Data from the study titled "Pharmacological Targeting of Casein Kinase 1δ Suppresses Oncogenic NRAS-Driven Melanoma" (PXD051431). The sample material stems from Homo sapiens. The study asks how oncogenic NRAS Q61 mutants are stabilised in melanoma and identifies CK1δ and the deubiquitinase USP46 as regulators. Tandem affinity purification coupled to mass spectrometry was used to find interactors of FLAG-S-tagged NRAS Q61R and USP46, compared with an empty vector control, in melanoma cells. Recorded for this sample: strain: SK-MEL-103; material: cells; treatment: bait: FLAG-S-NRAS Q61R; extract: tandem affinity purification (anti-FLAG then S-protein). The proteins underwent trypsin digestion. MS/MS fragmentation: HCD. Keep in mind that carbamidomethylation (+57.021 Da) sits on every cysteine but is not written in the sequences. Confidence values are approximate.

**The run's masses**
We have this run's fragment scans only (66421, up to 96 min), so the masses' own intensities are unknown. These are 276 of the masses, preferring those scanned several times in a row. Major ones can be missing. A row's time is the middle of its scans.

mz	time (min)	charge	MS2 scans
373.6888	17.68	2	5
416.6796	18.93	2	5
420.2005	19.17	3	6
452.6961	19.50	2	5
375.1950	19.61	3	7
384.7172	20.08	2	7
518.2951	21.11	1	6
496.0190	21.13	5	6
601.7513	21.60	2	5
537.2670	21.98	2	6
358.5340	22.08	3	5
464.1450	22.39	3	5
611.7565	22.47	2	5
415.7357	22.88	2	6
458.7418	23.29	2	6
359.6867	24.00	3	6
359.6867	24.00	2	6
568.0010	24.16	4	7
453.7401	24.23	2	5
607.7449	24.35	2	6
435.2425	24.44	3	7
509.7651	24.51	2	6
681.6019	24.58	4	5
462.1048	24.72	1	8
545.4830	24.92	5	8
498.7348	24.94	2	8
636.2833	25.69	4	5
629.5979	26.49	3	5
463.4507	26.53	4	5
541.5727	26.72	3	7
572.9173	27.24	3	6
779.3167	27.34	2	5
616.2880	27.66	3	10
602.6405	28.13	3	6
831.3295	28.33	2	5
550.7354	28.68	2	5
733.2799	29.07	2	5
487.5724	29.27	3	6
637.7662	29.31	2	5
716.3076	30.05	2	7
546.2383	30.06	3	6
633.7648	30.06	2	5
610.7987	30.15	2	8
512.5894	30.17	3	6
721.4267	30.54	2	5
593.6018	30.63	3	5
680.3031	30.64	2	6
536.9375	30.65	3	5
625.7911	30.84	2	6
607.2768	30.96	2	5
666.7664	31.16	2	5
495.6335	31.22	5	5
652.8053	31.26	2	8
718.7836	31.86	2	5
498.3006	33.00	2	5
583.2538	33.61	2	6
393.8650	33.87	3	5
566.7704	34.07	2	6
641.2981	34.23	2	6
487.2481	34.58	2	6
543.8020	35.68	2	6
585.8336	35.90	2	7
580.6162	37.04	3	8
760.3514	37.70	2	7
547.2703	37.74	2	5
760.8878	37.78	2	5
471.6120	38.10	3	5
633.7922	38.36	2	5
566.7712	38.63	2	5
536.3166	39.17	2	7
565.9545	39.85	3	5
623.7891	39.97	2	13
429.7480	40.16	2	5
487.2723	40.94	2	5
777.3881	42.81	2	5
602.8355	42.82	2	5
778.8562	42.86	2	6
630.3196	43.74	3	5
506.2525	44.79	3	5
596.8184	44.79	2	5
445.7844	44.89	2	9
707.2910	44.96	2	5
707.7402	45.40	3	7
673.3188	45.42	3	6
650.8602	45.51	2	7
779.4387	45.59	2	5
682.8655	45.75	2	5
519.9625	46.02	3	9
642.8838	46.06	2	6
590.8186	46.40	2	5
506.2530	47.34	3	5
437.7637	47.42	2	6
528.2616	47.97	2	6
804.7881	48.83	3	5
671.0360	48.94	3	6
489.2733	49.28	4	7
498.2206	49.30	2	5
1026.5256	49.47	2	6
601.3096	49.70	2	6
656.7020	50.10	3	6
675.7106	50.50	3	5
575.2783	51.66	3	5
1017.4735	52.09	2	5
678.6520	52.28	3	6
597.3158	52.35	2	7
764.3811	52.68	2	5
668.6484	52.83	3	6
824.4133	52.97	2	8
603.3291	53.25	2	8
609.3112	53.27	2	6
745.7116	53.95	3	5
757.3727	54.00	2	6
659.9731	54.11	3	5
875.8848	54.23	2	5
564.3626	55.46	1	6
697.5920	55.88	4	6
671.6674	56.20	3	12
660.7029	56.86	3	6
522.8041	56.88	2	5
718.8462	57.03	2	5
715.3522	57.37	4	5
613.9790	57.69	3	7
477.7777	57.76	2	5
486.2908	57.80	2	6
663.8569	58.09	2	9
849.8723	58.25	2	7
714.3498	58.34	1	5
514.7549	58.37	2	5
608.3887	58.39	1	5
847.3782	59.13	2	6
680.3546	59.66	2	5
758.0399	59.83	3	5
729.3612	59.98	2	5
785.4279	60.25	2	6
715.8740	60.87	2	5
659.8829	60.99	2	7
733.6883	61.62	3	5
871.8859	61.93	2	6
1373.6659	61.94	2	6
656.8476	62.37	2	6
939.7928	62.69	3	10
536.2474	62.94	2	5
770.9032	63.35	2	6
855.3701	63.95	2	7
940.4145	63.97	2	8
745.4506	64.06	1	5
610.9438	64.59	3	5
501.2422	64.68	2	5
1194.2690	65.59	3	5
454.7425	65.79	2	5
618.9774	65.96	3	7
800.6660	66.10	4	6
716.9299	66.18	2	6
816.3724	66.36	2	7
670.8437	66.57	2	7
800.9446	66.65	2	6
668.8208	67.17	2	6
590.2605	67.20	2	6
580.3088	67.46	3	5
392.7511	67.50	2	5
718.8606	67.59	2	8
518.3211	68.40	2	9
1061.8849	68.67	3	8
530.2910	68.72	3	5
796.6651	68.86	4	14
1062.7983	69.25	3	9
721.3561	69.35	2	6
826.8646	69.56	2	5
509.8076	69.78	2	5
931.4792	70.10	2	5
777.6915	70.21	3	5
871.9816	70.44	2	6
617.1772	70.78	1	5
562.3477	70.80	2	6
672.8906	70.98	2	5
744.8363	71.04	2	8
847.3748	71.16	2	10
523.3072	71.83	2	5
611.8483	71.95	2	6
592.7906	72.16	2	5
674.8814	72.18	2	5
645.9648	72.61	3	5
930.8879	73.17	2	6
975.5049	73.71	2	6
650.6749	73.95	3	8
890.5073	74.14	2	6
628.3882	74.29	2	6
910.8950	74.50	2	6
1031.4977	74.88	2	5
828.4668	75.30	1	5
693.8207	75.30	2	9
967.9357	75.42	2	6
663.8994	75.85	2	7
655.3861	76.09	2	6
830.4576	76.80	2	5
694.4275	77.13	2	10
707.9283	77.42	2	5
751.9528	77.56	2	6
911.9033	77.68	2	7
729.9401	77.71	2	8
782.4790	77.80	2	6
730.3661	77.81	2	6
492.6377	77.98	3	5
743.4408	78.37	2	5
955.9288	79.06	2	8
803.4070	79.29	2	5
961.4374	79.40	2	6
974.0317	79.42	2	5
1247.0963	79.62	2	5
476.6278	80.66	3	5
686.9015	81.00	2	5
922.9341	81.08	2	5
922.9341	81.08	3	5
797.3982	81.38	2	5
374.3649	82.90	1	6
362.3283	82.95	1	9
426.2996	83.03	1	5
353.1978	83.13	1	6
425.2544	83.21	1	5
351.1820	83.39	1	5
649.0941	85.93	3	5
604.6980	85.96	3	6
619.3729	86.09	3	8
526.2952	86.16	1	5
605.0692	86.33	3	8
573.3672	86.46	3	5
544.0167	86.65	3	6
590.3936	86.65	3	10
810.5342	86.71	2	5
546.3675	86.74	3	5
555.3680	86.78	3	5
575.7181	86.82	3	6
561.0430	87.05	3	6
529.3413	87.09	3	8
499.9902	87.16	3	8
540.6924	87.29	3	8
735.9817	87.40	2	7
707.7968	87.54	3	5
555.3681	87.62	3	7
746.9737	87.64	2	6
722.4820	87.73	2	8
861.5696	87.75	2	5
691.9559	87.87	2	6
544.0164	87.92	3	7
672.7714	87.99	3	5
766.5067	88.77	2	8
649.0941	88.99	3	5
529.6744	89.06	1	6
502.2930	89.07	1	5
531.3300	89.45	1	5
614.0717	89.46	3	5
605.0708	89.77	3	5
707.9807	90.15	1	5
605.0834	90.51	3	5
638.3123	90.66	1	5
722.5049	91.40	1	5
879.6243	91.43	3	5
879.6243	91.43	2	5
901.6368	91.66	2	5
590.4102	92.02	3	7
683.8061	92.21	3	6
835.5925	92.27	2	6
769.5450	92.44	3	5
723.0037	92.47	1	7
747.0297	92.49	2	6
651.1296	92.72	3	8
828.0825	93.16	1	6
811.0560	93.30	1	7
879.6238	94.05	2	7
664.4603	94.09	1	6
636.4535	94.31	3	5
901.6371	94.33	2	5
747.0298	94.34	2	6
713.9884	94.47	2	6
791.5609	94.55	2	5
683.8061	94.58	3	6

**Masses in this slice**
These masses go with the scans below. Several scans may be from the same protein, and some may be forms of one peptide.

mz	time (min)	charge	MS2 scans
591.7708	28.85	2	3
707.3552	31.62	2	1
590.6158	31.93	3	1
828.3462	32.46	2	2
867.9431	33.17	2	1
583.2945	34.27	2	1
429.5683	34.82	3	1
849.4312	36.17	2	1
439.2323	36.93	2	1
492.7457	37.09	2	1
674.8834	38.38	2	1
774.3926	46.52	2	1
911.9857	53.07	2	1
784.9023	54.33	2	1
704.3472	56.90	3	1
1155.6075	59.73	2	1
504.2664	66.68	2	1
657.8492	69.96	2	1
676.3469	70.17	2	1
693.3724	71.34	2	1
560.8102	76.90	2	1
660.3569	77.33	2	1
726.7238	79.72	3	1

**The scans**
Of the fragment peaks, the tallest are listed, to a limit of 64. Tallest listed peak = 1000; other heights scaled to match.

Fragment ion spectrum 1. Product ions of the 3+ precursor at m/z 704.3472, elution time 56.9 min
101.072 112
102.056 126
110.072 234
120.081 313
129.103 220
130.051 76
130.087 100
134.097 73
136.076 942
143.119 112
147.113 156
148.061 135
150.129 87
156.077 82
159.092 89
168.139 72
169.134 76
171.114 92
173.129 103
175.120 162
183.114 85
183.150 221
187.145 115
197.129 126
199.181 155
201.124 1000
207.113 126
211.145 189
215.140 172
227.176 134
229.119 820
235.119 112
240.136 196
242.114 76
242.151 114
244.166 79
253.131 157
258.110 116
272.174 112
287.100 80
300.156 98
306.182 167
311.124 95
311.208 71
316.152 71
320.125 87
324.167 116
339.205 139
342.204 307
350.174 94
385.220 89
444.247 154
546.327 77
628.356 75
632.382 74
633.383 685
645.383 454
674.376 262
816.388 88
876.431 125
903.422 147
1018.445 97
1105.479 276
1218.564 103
Peak labels: 147.11 y1 +K; 385.22 y3 +HT; 816.39 y8; 903.42 y9 +S; 1018.45 y10 +D; 1105.48 y11 +S; 1218.56 y12 +L; 229.12 b2 +DL; 342.20 b3 +L; 129.10 y1-H2O; 130.09 y1-NH3; 201.12 a2; 316.15 int. LSD; 102.06 immonium E; 110.07 immonium H; 136.08 immonium Y
Hits:
1. DLLLTSSYLSDSGSTGEHTK (fairly confident)
From: Amino acid transporter heavy chain SLC3A2 (SLC3A2, P08195)

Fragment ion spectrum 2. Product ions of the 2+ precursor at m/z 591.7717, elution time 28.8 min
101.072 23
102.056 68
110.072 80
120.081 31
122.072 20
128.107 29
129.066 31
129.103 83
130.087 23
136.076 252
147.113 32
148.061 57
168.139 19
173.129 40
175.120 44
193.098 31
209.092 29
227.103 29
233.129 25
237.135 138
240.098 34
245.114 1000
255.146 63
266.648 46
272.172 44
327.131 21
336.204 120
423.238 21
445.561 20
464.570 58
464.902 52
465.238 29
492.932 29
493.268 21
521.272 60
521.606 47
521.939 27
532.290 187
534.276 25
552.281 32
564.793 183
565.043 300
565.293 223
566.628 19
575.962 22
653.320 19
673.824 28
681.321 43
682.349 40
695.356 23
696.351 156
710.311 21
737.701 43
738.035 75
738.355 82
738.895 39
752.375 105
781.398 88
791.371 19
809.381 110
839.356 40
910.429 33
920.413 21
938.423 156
Peak labels: 148.06 y1 +E; 245.11 y2 +P; 237.14 b2 +VH; 336.20 b3 +V; 423.24 b4 +S; 552.28 b5 +E; 681.32 b6 +E; 809.38 b8 +GA; 938.42 b9 +E; 227.10 y2-H2O; 791.37 b8-H2O; 920.41 b9-H2O; 910.43 a9; 102.06 immonium E; 110.07 immonium H
Hits:
1. VHVSEEGAEPE (confident)
From: Gelsolin (GSN, Q3SX14, Bos taurus), a common contaminant

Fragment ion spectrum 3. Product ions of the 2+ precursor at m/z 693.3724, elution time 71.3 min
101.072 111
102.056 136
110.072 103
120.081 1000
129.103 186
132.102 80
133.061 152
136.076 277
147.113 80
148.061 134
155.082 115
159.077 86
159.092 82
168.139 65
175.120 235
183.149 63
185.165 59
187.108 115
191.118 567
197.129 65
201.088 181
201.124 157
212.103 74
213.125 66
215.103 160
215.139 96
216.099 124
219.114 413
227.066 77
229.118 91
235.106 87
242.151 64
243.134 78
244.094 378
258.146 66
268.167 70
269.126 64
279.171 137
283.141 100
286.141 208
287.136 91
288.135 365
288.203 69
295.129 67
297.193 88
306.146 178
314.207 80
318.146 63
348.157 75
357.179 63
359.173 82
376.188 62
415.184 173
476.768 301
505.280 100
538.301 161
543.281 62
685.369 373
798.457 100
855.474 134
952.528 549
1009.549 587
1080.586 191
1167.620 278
Peak labels: 175.12 y1 +R; 288.20 y2 +I; 538.30 y4 +SY; 685.37 y5 +F; 798.46 y6 +L; 855.47 y7 +G; 952.53 y8 +P; 476.77 y8^2+; 1009.55 y9 +G; 505.28 y9^2+; 1080.59 y10 +A; 1167.62 y11 +S; 219.11 b2 +AF; 306.15 b3 +S; 288.14 b3-H2O; 359.17 b4-H2O; 191.12 a2; 155.08 int. GP; 159.08 int. SA; 212.10 int. GPG; 216.10 int. SAG; 235.11 int. FS; 268.17 int. PGL; 283.14 int. AGPG; 120.08 immonium F; 136.08 immonium Y
Hits:
1. AFSAGPGLFSYIR (confident)
From: Amino acid transporter heavy chain SLC3A2 (SLC3A2, P08195)

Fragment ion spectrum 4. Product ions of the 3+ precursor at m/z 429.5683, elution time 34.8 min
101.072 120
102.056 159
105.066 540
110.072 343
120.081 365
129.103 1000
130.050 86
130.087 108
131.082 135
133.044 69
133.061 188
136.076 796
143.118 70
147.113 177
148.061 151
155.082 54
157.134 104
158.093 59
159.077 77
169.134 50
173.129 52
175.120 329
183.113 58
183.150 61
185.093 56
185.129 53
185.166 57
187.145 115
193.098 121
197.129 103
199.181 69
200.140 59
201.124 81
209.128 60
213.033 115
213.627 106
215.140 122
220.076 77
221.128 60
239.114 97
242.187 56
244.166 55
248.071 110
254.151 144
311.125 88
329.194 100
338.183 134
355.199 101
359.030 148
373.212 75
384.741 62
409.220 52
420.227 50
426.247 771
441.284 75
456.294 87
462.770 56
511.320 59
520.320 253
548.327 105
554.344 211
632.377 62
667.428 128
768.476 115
Peak labels: 175.12 y1 +R; 329.19 y3 +PG; 426.25 y4 +P; 213.63 y4^2+; 554.34 y5 +K; 667.43 y6 +L; 768.48 y7 +T; 384.74 y7^2+; 441.28 y8^2+ +L; 520.32 y10^2+ +GT; 248.07 b2 +SC; 158.09 y1-NH3; 409.22 y4-NH3; 220.08 a2; 373.21 int. GTLT; 133.04 immonium C(cam)
Hits:
1. SCGTLTLKPPGR (confident)
From: Importin-4 (IPO4, Q8TEX9)

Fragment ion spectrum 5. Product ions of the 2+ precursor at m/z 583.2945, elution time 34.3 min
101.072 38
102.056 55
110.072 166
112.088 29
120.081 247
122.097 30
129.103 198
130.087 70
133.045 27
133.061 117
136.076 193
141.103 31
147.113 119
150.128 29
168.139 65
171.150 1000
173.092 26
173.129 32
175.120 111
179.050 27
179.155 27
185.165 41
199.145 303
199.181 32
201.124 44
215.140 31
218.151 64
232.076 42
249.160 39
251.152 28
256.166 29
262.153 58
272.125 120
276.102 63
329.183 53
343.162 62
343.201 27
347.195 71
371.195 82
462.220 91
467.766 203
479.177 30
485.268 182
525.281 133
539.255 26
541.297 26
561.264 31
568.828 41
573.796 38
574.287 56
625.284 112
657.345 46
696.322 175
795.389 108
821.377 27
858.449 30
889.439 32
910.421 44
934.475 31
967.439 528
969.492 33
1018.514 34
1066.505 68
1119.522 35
Peak labels: 147.11 y1 +K; 218.15 y2 +A; 347.20 y3 +E; 462.22 y4 +D; 625.28 y5 +Y; 696.32 y6 +A; 795.39 y7 +V; 910.42 y8 +D; 967.44 y9 +G; 1066.51 y10 +V; 199.15 b2 +VV; 256.17 b3 +G; 371.20 b4 +D; 541.30 b6 +VA; 129.10 y1-H2O; 130.09 y1-NH3; 201.12 y2-NH3; 329.18 y3-H2O; 171.15 a2; 343.20 a4; 574.29 prec-H2O^2+; 272.13 int. VGD; 343.16 int. GDVA; 479.18 int. AYDE; 102.06 immonium E; 136.08 immonium Y
Hits:
1. VVGDVAYDEAK (confident)
From: C-1-tetrahydrofolate synthase, cytoplasmic (MTHFD1, P11586)

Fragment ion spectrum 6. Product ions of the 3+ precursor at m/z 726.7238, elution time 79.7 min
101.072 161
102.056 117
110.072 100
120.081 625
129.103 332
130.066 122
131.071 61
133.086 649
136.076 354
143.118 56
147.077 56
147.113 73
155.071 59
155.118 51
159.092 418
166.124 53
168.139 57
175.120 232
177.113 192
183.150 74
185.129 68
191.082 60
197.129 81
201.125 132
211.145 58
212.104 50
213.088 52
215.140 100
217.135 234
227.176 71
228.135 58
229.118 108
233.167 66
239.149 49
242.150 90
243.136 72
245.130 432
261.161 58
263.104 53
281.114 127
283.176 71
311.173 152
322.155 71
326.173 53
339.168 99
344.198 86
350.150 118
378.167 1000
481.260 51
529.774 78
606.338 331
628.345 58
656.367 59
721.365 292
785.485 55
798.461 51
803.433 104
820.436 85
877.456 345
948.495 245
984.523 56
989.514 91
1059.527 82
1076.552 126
Peak labels: 175.12 y1 +R; 606.34 y5; 721.37 y6 +D; 820.44 y7 +V; 877.46 y8 +G; 948.50 y9 +A; 1076.55 y10 +Q; 656.37 b6; 803.43 b7 +F; 989.51 b8 +W; 1059.53 y10-NH3; 529.77 y10-H2O^2+; 211.15 b2-NH3; 326.17 b3-NH3; 228.14 int. AGV; 101.07 immonium Q; 102.06 immonium E; 120.08 immonium F; 159.09 immonium W
Hits:
1. VKDALEFWLQAGVDGFQVR (confident)
From: Amino acid transporter heavy chain SLC3A2 (SLC3A2, P08195)

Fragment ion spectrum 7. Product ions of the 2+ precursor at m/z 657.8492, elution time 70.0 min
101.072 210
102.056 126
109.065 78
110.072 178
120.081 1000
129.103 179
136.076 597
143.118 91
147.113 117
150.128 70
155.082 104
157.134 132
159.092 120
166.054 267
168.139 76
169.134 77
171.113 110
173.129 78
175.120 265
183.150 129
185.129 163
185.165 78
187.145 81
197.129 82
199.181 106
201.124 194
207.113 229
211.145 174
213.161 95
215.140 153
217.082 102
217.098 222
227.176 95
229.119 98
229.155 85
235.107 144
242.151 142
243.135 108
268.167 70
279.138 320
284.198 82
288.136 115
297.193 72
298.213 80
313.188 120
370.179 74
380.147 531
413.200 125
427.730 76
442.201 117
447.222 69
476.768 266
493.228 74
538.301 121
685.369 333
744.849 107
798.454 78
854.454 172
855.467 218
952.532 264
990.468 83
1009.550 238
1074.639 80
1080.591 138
Compared with scan 3, this peptide measures about 71.05 Da lighter. Shared peaks include that scan's y1, y4, y5, y6, y8, y8^2+, y9 and y10.
Peak labels: 175.12 y1 +R; 538.30 y4 +SYI; 685.37 y5 +F; 798.45 y6 +L; 952.53 y8 +PG; 476.77 y8^2+; 1009.55 y9 +G; 1080.59 y10 +A; 235.11 b2 +FS; 217.10 b2-H2O; 288.14 b3-H2O; 207.11 a2; 143.12 int. GL-CO; 155.08 int. GP; 171.11 int. GL; 268.17 int. PGL; 120.08 immonium F; 136.08 immonium Y
Hits:
1. FSAGPGLFSYIR (confident)
From: Amino acid transporter heavy chain SLC3A2 (SLC3A2, P08195)

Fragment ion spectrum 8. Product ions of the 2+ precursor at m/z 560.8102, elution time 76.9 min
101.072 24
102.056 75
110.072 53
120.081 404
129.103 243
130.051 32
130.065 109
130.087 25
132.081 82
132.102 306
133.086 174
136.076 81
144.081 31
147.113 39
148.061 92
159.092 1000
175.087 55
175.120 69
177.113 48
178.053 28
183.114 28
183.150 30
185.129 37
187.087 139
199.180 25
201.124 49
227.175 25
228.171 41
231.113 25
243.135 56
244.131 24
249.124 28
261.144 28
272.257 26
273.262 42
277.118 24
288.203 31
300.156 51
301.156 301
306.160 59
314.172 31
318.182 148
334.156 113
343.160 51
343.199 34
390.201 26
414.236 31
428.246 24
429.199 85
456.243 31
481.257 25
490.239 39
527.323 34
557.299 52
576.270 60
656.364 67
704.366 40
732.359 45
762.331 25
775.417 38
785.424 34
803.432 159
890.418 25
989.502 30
Peak labels: 132.10 y1 +L; 318.18 y2 +W; 228.17 b2 +VK; 343.20 b3 +D; 414.24 b4 +A; 527.32 b5 +L; 656.36 b6 +E; 803.43 b7 +F; 785.42 b7-H2O; 185.13 int. AL; 243.14 int. LE; 244.13 int. KD; 249.12 int. EF-CO; 277.12 int. EF; 300.16 int. DAL; 306.16 int. FW-CO; 314.17 int. ALE; 334.16 int. FW; 390.20 int. LEF; 429.20 int. DALE; 102.06 immonium E; 120.08 immonium F; 159.09 immonium W
Hits:
1. VKDALEFWL (confident)
From: Amino acid transporter heavy chain SLC3A2 (SLC3A2, P08195)

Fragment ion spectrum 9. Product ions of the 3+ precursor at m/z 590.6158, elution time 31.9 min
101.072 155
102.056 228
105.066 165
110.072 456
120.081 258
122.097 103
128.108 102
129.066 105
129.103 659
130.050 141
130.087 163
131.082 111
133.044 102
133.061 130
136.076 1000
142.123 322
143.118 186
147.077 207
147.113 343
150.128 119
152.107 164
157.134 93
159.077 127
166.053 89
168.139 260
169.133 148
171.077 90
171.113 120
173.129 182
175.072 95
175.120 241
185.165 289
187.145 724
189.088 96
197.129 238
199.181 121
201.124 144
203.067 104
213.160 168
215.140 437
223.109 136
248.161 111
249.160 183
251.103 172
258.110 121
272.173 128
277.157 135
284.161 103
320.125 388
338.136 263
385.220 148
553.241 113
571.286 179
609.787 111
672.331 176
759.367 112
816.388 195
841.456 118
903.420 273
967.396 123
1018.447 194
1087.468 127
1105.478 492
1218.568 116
Compared with scan 1, this peptide measures about 341.19 Da lighter. The peaks in common include that scan's y1, y3, y8, y9, y10, y11 and y12.
Peak labels: 147.11 y1 +K; 248.16 y2 +T; 385.22 y3 +H; 571.29 y5 +GE; 672.33 y6 +T; 759.37 y7 +S; 816.39 y8 +G; 903.42 y9 +S; 1018.45 y10 +D; 1105.48 y11 +S; 553.24 y11^2+; 1218.57 y12 +L; 609.79 y12^2+; 215.14 b2 +LT; 129.10 y1-H2O; 130.09 y1-NH3; 1087.47 y11-H2O; 197.13 b2-H2O; 284.16 b3-H2O; 187.15 a2; 131.08 int. TG-CO; 147.08 int. SS-CO; 159.08 int. TG; 171.08 int. TS-H2O; 173.13 int. LS-CO; 175.07 int. SS; 189.09 int. TS; 201.12 int. LS; 203.07 int. SD; 223.11 int. SY-CO; 249.16 int. YL-CO; 251.10 int. SY; 277.16 int. YL; 320.13 int. SSY-H2O; 338.14 int. SSY; 102.06 immonium E; 110.07 immonium H; 136.08 immonium Y
Hits:
1. LTSSYLSDSGSTGEHTK (confident)
From: Amino acid transporter heavy chain SLC3A2 (SLC3A2, P08195)

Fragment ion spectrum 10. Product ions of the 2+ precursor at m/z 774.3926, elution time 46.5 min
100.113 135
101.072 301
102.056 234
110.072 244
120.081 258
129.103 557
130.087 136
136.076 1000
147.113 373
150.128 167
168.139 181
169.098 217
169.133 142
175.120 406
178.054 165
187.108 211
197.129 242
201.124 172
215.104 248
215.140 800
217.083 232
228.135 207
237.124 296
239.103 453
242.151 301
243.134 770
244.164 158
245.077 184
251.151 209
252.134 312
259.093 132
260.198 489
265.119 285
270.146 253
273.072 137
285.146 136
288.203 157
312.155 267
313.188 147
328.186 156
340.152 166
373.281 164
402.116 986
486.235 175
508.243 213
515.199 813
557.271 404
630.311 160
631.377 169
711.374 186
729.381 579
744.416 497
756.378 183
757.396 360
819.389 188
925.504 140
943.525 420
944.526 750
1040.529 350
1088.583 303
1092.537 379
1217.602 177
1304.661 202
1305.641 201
Peak labels: 239.10 y2 +YG; 340.15 y3 +T; 508.24 y5 +PA; 819.39 y8 +PVD; 1305.64 y13; 243.13 b2 +IE; 630.31 b6; 729.38 b7 +V; 925.50 b9 +PV; 1040.53 b10 +D; 711.37 b7-H2O; 215.14 a2; 252.13 int. PAT-H2O; 270.15 int. PAT; 312.16 int. PVD; 102.06 immonium E; 136.08 immonium Y
Hits:
1. IEGSDKVPVDPATYG (confident)
From: Gelsolin (GSN, Q3SX14, Bos taurus), a common contaminant

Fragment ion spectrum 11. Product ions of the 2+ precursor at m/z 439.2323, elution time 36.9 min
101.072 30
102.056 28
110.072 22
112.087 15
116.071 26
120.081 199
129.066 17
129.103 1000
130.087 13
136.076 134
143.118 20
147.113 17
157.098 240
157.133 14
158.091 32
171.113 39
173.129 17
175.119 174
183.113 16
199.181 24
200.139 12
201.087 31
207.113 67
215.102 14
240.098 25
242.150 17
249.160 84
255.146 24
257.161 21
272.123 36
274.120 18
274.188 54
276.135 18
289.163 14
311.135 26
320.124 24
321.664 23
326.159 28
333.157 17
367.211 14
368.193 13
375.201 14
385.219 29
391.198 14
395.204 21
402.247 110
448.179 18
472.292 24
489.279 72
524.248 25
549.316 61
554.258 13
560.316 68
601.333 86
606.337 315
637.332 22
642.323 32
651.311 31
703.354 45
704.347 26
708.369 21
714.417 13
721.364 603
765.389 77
Compared with scan 6, this peptide measures about 1300.70 Da lighter. Recurring here: that scan's y1, y5 and y6.
Peak labels: 175.12 y1 +R; 274.19 y2 +V; 402.25 y3 +Q; 549.32 y4 +F; 606.34 y5 +G; 721.36 y6 +D; 157.10 b2 +GV; 272.12 b3 +D; 158.09 y1-NH3; 257.16 y2-NH3; 385.22 y3-NH3; 311.14 b4-H2O; 129.10 a2; 215.10 int. VD; 276.14 int. FQ; 320.12 int. DGF; 333.16 int. GFQ; 375.20 int. FQV; 101.07 immonium Q; 112.09 immonium R-NH3; 120.08 immonium F
Hits:
1. GVDGFQVR (confident)
From: Amino acid transporter heavy chain SLC3A2 (SLC3A2, P08195)

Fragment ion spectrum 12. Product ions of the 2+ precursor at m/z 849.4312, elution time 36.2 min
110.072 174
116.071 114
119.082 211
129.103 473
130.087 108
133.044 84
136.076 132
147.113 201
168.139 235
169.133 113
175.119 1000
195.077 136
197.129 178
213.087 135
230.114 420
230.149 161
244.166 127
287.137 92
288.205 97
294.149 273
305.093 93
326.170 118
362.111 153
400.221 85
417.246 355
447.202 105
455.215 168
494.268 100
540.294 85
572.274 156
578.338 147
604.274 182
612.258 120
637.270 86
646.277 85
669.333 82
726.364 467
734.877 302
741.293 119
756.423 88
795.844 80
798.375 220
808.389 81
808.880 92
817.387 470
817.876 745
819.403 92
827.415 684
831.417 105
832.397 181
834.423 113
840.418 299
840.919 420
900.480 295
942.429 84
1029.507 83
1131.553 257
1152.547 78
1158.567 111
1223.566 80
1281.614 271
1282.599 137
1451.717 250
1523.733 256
Peak labels: 175.12 y1 +R; 417.25 y3 +LE; 756.42 y6 +PLE; 900.48 y8 +GS; 1158.57 y10 +EE; 734.88 y13^2+ +PGR; 230.11 b2 +TQ; 540.29 b5 +PGR; 669.33 b6 +E; 798.38 b7 +E; 942.43 b9 +GS; 1281.61 b12 +PLE; 1523.73 b14 +LE; 287.14 y2-NH3; 400.22 y3-NH3; 1451.72 y13-NH3; 726.36 y13-NH3^2+; 213.09 b2-NH3; 840.42 prec-H2O^2+; 840.92 prec-NH3^2+
Hits:
1. TQPGREEGSPLELER (confident)
From: Amino acid transporter heavy chain SLC3A2 (SLC3A2, P08195)

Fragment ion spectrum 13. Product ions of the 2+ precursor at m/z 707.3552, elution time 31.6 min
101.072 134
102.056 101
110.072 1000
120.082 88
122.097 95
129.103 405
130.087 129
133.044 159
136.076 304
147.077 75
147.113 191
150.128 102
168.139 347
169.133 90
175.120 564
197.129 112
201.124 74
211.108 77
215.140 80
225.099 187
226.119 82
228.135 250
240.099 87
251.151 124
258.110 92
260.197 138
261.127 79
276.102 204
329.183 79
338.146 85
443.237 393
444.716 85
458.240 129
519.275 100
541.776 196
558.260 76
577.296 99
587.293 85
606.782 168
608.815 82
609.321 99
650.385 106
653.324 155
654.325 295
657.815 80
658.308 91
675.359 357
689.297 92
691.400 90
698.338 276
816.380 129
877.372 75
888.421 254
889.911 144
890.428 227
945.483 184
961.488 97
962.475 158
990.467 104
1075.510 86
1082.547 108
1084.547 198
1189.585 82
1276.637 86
Peak labels: 175.12 y1 +R; 558.26 y5; 962.48 y8 +YLQ; 1189.59 y10 +NI; 1276.64 y11 +S; 225.10 b2 +HS; 698.34 prec-H2O^2+; 101.07 immonium Q; 110.07 immonium H; 136.08 immonium Y
Hits:
1. HSNIYLQNGPDR (tentative)
From: Ceruloplasmin (CP, P00450), if the peptide is right

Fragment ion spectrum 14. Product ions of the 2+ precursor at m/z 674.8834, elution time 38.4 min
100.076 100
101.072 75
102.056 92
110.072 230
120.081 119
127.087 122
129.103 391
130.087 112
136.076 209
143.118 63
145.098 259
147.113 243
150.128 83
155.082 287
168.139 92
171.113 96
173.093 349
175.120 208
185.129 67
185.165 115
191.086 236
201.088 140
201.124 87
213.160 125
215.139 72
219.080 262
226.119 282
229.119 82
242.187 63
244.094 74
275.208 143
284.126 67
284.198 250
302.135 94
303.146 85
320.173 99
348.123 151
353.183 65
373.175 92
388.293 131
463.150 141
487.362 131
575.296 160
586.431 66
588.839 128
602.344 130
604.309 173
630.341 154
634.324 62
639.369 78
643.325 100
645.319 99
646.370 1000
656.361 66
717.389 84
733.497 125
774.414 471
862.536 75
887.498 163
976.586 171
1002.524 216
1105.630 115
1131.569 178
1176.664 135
Peak labels: 147.11 y1 +K; 275.21 y2 +K; 388.29 y3 +L; 487.36 y4 +V; 586.43 y5 +V; 733.50 y6 +F; 862.54 y7 +E; 976.59 y8 +N; 1105.63 y9 +E; 1176.66 y10 +A; 588.84 y10^2+; 173.09 b2 +AT; 373.18 b4 +AE; 129.10 y1-H2O; 130.09 y1-NH3; 155.08 b2-H2O; 226.12 b3-H2O; 145.10 a2; 284.13 int. TAE-H2O; 302.14 int. TAE; 102.06 immonium E; 120.08 immonium F
Hits:
1. ATAENEFVVLKK (fairly confident)

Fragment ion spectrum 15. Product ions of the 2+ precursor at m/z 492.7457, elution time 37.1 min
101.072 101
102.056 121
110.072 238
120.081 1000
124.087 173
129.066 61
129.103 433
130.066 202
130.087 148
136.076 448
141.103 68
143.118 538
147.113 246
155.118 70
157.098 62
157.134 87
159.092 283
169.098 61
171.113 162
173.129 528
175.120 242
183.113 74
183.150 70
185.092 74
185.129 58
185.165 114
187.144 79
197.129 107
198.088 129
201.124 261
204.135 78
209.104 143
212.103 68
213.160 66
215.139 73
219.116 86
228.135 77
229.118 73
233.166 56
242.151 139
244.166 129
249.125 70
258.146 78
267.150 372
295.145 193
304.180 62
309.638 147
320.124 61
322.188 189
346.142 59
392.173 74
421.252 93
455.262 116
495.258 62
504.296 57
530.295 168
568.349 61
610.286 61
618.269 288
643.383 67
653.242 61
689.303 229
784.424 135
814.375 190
Peak labels: 147.11 y1 +K; 204.14 y2 +G; 495.26 y4 +YQ; 610.29 y5 +D; 814.38 y7 +GF; 171.11 b2 +AV; 228.14 b3 +G; 129.10 y1-H2O; 130.09 y1-NH3; 143.12 a2; 320.12 int. GFD; 101.07 immonium Q; 120.08 immonium F; 136.08 immonium Y
Hits:
1. AVGFDYQGK (fairly confident)
From: Src substrate cortactin (CTTN, Q14247)

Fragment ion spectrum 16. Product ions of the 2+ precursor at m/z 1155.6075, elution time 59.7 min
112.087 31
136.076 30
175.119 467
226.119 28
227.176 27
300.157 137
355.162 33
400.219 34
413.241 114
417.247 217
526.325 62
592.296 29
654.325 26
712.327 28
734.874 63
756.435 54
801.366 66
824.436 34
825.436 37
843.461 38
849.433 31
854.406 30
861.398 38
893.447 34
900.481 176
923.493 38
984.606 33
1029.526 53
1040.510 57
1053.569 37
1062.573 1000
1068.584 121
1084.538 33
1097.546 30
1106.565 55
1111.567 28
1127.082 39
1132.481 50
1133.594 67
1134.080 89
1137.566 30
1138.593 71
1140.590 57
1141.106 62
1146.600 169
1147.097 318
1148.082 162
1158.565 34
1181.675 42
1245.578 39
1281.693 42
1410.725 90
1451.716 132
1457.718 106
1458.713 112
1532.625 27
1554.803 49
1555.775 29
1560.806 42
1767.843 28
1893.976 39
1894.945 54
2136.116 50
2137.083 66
Against scan 12, the neutral mass is about 612.35 Da heavier. The peaks in common include scan 12's y1, y3, y6, y8, y10 and y13^2+. Moved by the same mass: scan 12's b6 to 1281.69 (b12 here), b7 to 1410.73 (b13 here), b12 to 1893.98 (b18 here), b14 to 2136.12 (b20 here).
Peak labels: 175.12 y1 +R; 417.25 y3 +LE; 756.44 y6 +PLE; 843.46 y7 +S; 900.48 y8 +G; 1029.53 y9 +E; 1158.57 y10 +E; 734.87 y13^2+ +PGR; 849.43 y15^2+ +TQ; 1062.57 y19^2+; 300.16 b3 +ADL; 413.24 b4 +L; 526.33 b5 +L; 1281.69 b12; 1410.73 b13 +E; 1893.98 b18; 2136.12 b20 +LE; 400.22 y3-NH3; 1451.72 y13-NH3; 1767.84 y16-NH3; 1053.57 y19-H2O^2+; 1111.57 y20-NH3^2+; 825.44 b8-NH3; 1146.60 prec-H2O^2+; 1147.10 prec-NH3^2+; 226.12 int. QP; 227.18 int. LL; 112.09 immonium R-NH3
Hits:
1. ADLLLSTQPGREEGSPLELER (confident)
From: Amino acid transporter heavy chain SLC3A2 (SLC3A2, P08195)

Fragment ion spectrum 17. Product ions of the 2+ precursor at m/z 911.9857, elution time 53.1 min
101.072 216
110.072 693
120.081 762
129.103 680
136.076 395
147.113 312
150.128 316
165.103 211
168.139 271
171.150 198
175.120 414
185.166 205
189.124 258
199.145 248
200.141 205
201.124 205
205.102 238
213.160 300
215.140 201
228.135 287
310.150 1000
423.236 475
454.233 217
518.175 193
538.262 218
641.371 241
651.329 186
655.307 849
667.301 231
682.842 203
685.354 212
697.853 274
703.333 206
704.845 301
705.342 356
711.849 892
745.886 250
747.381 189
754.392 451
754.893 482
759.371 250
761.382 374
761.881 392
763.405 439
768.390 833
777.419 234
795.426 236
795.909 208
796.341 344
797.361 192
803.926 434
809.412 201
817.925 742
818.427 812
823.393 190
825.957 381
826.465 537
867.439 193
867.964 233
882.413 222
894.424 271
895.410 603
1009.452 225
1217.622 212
Peak labels: 189.12 y2 +VA; 310.15 b3 +TAH; 423.24 b4 +L; 538.26 b5 +D; 667.30 b6 +E; 796.34 b7 +E; 895.41 b8 +V; 1009.45 b9 +N; 655.31 b12^2+ +KGD; 711.85 b13^2+ +I; 768.39 b14^2+ +L; 817.93 b15^2+ +V; 703.33 b13-NH3^2+; 759.37 b14-H2O^2+; 809.41 b15-NH3^2+; 110.07 immonium H; 818.43 b15^2+ iso1
Hits:
1. TAHLDEEVNKGDILVVA (confident)
From: C-1-tetrahydrofolate synthase, cytoplasmic (MTHFD1, P11586)

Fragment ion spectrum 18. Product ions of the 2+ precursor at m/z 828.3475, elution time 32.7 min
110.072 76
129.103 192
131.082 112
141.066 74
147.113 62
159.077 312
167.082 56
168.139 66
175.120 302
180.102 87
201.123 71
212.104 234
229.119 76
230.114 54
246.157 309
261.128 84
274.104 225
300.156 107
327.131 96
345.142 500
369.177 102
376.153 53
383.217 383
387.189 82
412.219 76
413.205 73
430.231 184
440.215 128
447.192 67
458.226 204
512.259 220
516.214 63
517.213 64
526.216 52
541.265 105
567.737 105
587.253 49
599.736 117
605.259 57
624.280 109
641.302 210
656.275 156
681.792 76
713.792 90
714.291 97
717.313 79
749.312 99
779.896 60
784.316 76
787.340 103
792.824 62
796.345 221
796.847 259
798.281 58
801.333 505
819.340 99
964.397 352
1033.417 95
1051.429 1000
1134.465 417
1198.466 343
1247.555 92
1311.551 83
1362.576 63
Peak labels: 175.12 y1 +R; 246.16 y2 +A; 383.22 y3 +H; 512.26 y4 +E; 641.30 y5 +E; 801.33 y6 +C; 964.40 y7 +Y; 1051.43 y8 +S; 526.22 y8^2+; 1198.47 y9 +M[+15.9949]; 599.74 y9^2+; 1311.55 y10 +L; 656.28 y10^2+; 713.79 y11^2+ +D; 749.31 y12^2+ +A; 792.82 y13^2+ +S; 159.08 b2 +AS; 230.11 b3 +A; 345.14 b4 +D; 458.23 b5 +L; 605.26 b6 +M[+15.9949]; 624.28 y5-NH3; 1033.42 y8-H2O; 517.21 y8-H2O^2+; 1134.47 y9-CH4SO; 567.74 y9-CH4SO^2+; 1247.56 y10-CH4SO; 1362.58 y11-CH4SO; 681.79 y11-CH4SO^2+; 717.31 y12-CH4SO^2+; 141.07 b2-H2O; 212.10 b3-H2O; 327.13 b4-H2O; 440.22 b5-H2O; 541.27 b6-CH4SO; 587.25 b6-H2O; 131.08 a2; 430.23 a5; 796.35 prec-CH4SO^2+; 819.34 prec-H2O^2+; 201.12 int. DL-CO; 229.12 int. DL; 261.13 int. LM[+15.9949]; 274.10 int. SAD; 300.16 int. ADL; 376.15 int. DLM[+15.9949]; 387.19 int. SADL; 447.19 int. ADLM[+15.9949]; 110.07 immonium H; 714.29 y11^2+ iso1; 796.85 prec-CH4SO^2+ iso1
Hits:
1. ASADLM[+15.9949]SYCEEHAR (confident)
From: Guanine nucleotide-binding protein G(I)/G(S)/G(O) subunit gamma-12 (GNG12, Q9UBI6)

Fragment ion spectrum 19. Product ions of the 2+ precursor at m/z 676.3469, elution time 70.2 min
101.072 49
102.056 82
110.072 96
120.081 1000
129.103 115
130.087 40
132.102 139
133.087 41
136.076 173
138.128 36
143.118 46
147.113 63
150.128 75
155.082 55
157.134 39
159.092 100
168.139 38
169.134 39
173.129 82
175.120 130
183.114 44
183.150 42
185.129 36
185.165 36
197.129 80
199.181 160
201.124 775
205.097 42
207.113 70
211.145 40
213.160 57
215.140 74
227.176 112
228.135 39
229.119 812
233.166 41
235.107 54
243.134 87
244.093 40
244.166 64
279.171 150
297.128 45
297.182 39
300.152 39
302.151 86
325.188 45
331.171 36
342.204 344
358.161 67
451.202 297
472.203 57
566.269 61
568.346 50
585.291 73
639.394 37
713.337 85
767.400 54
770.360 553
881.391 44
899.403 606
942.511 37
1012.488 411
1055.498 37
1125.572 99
Peak labels: 132.10 y1 +L; 279.17 y2 +F; 767.40 y7; 229.12 b2 +DI; 358.16 b3 +E; 472.20 b4 +N; 585.29 b5 +L; 1055.50 b10-H2O; 201.12 a2; 102.06 immonium E; 120.08 immonium F
Hits:
1. DIENLKDASSFL (confident)
From: Amino acid transporter heavy chain SLC3A2 (SLC3A2, P08195)

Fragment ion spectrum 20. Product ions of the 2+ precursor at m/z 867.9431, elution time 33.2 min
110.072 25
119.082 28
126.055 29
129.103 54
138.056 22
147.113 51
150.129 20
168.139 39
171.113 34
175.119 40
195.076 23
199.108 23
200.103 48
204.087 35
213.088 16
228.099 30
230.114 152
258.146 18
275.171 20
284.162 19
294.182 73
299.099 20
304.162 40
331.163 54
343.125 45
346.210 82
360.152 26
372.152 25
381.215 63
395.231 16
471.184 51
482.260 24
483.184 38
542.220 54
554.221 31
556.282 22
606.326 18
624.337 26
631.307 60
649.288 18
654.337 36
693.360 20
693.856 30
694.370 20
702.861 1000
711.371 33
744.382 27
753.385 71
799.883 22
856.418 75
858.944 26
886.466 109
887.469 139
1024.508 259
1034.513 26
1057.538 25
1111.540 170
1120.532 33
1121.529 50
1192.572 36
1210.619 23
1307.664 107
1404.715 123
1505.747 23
Peak labels: 175.12 y1 +R; 304.16 y2 +E; 631.31 y5 +PTE; 856.42 y7 +PQ; 1024.51 y9 +PA; 1111.54 y10 +S; 1210.62 y11 +V; 1307.66 y12 +P; 654.34 y12^2+; 1404.72 y13 +P; 702.86 y13^2+; 753.39 y14^2+ +T; 230.11 b2 +TQ; 331.16 b3 +T; 624.34 b6 +PPV; 711.37 b7 +S; 693.86 y13-H2O^2+; 744.38 y14-H2O^2+; 213.09 b2-NH3; 606.33 b6-H2O; 693.36 b7-H2O; 171.11 int. TP-CO; 199.11 int. TP; 284.16 int. PVS; 294.18 int. PPV; 381.22 int. PPVS; 395.23 int. TPPV
Hits:
1. TQTPPVSPAPQPTEER (confident)
From: Src substrate cortactin (CTTN, Q14247)

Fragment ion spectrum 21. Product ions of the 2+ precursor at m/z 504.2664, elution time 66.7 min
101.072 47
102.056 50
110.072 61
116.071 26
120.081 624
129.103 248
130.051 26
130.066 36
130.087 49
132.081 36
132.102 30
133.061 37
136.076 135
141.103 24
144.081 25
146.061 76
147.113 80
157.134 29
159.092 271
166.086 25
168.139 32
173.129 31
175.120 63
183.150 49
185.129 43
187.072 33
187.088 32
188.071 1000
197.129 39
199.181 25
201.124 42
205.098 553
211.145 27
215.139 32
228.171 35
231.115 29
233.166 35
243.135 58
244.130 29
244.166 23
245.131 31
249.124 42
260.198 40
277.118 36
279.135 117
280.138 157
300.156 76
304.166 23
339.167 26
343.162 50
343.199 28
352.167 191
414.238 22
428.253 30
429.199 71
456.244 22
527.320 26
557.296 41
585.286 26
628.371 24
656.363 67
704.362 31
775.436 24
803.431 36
Compared with scan 8, this peptide measures about 113.09 Da lighter. Recurring here: that scan's b2, b3, b4, b5, b6 and b7. Moved by the same mass: that scan's y2 to 205.10 (y1 here).
Peak labels: 205.10 y1 +W; 352.17 y2 +F; 228.17 b2 +VK; 343.20 b3 +D; 414.24 b4 +A; 527.32 b5 +L; 656.36 b6 +E; 803.43 b7 +F; 187.09 y1-H2O; 211.15 b2-NH3; 628.37 a6; 775.44 a7; 300.16 int. DAL; 428.25 int. KDAL; 429.20 int. DALE; 102.06 immonium E; 120.08 immonium F; 159.09 immonium W
Hits:
1. VKDALEFW (confident)
From: Amino acid transporter heavy chain SLC3A2 (SLC3A2, P08195)

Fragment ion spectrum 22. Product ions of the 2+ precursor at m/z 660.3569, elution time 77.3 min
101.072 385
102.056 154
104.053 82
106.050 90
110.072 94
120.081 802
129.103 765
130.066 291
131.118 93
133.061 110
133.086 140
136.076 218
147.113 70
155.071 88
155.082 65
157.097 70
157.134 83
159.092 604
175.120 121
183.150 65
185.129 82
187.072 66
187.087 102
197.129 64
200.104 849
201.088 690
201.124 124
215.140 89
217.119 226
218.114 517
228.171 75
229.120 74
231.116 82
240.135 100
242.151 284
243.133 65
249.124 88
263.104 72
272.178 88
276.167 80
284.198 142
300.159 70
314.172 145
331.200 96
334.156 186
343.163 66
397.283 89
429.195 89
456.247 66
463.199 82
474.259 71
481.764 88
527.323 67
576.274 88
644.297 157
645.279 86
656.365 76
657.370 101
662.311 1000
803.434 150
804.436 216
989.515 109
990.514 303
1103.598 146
Relative to scan 8, the neutral mass is about 199.09 Da heavier. Shared peaks include that scan's b2, b5, b6 and b7. Shifted by that mass: scan 8's y1 to 331.20 (y3 here).
Peak labels: 218.11 y2 +QA; 331.20 y3 +L; 228.17 b2 +VK; 527.32 b5 +DAL; 656.37 b6 +E; 803.43 b7 +F; 989.52 b8 +W; 200.10 y2-H2O; 201.09 y2-NH3; 314.17 y3-NH3; 300.16 int. DAL; 463.20 int. EFW; 101.07 immonium Q; 102.06 immonium E; 120.08 immonium F; 159.09 immonium W
Hits:
1. VKDALEFWLQA (confident)
From: Amino acid transporter heavy chain SLC3A2 (SLC3A2, P08195)

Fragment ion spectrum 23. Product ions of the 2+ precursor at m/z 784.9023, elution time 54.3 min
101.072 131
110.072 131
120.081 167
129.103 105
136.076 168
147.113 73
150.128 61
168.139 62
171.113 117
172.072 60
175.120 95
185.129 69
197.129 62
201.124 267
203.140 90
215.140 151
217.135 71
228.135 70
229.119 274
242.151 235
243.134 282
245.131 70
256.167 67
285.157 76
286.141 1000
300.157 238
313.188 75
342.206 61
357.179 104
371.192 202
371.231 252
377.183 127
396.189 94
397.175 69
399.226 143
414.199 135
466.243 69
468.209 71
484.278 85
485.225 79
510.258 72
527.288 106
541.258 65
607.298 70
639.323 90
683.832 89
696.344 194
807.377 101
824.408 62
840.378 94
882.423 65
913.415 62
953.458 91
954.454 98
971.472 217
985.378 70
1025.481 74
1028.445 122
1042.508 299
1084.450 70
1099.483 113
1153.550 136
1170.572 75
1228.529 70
Peak labels: 203.14 y2 +LA; 639.32 y7; 696.34 y8 +G; 824.41 y9 +Q; 971.47 y10 +F; 1042.51 y11 +A; 1170.57 y12 +Q; 171.11 b2 +IG; 286.14 b3 +D; 399.23 b4 +L; 527.29 b5 +Q; 683.83 b14^2+; 185.13 y2-H2O; 300.16 y3-NH3; 357.18 y4-NH3; 807.38 y9-NH3; 954.45 y10-NH3; 1025.48 y11-NH3; 1153.55 y12-NH3; 510.26 b5-NH3; 371.23 a4; 172.07 int. GN; 201.12 int. DL-CO; 228.14 int. NL; 229.12 int. DL; 242.15 int. LQ; 285.16 int. GNL; 313.19 int. LQA; 414.20 int. GDLQ; 101.07 immonium Q; 110.07 immonium H; 120.08 immonium F
Hits:
1. IGDLQAFQGHGAGNLA (confident)
From: Amino acid transporter heavy chain SLC3A2 (SLC3A2, P08195)

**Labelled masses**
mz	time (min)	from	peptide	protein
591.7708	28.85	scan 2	VHVSEEGAEPE	GSN of Bos taurus, a contaminant
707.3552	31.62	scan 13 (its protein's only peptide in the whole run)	HSNIYLQNGPDR (uncertain)	CP, if the peptide is right (rests on one peptide)
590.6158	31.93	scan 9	LTSSYLSDSGSTGEHTK	SLC3A2
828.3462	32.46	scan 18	ASADLM[+15.9949]SYCEEHAR	GNG12
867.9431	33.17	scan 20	TQTPPVSPAPQPTEER	CTTN
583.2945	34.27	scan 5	VVGDVAYDEAK	MTHFD1
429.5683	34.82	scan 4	SCGTLTLKPPGR	IPO4
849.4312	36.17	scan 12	TQPGREEGSPLELER	SLC3A2
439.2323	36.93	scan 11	GVDGFQVR	SLC3A2
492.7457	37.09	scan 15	AVGFDYQGK	CTTN
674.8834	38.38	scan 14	ATAENEFVVLKK	-
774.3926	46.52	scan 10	IEGSDKVPVDPATYG	GSN of Bos taurus, a contaminant
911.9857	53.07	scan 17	TAHLDEEVNKGDILVVA	MTHFD1
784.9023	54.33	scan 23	IGDLQAFQGHGAGNLA	SLC3A2
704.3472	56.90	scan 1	DLLLTSSYLSDSGSTGEHTK	SLC3A2
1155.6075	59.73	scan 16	ADLLLSTQPGREEGSPLELER	SLC3A2
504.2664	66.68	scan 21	VKDALEFW	SLC3A2
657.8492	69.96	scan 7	FSAGPGLFSYIR	SLC3A2
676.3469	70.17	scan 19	DIENLKDASSFL	SLC3A2
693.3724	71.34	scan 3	AFSAGPGLFSYIR	SLC3A2
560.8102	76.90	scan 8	VKDALEFWL	SLC3A2
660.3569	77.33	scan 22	VKDALEFWLQA	SLC3A2
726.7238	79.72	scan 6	VKDALEFWLQAGVDGFQVR	SLC3A2

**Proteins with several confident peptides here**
- Scans 1, 3, 6, 7, 8, 9, 11, 12, 16, 19, 21, 22 and 23: 13 peptides of Amino acid transporter heavy chain SLC3A2 (SLC3A2, P08195). These scans cover residues 227-242, 330-360, 397-416, 543-555 and 593-613 of its 630 residues.
- Scans 2 and 10: 2 peptides of Gelsolin (GSN, Q3SX14, Bos taurus), a common contaminant. These scans cover residues 207-217 and 401-415 of its 731 residues.
- Scans 5 and 17: 2 peptides of C-1-tetrahydrofolate synthase, cytoplasmic (MTHFD1, P11586). These scans cover residues 199-215 and 252-262 of its 935 residues.
- Scans 15 and 20: 2 peptides of Src substrate cortactin (CTTN, Q14247). These scans cover residues 173-181 and 399-414 of its 550 residues.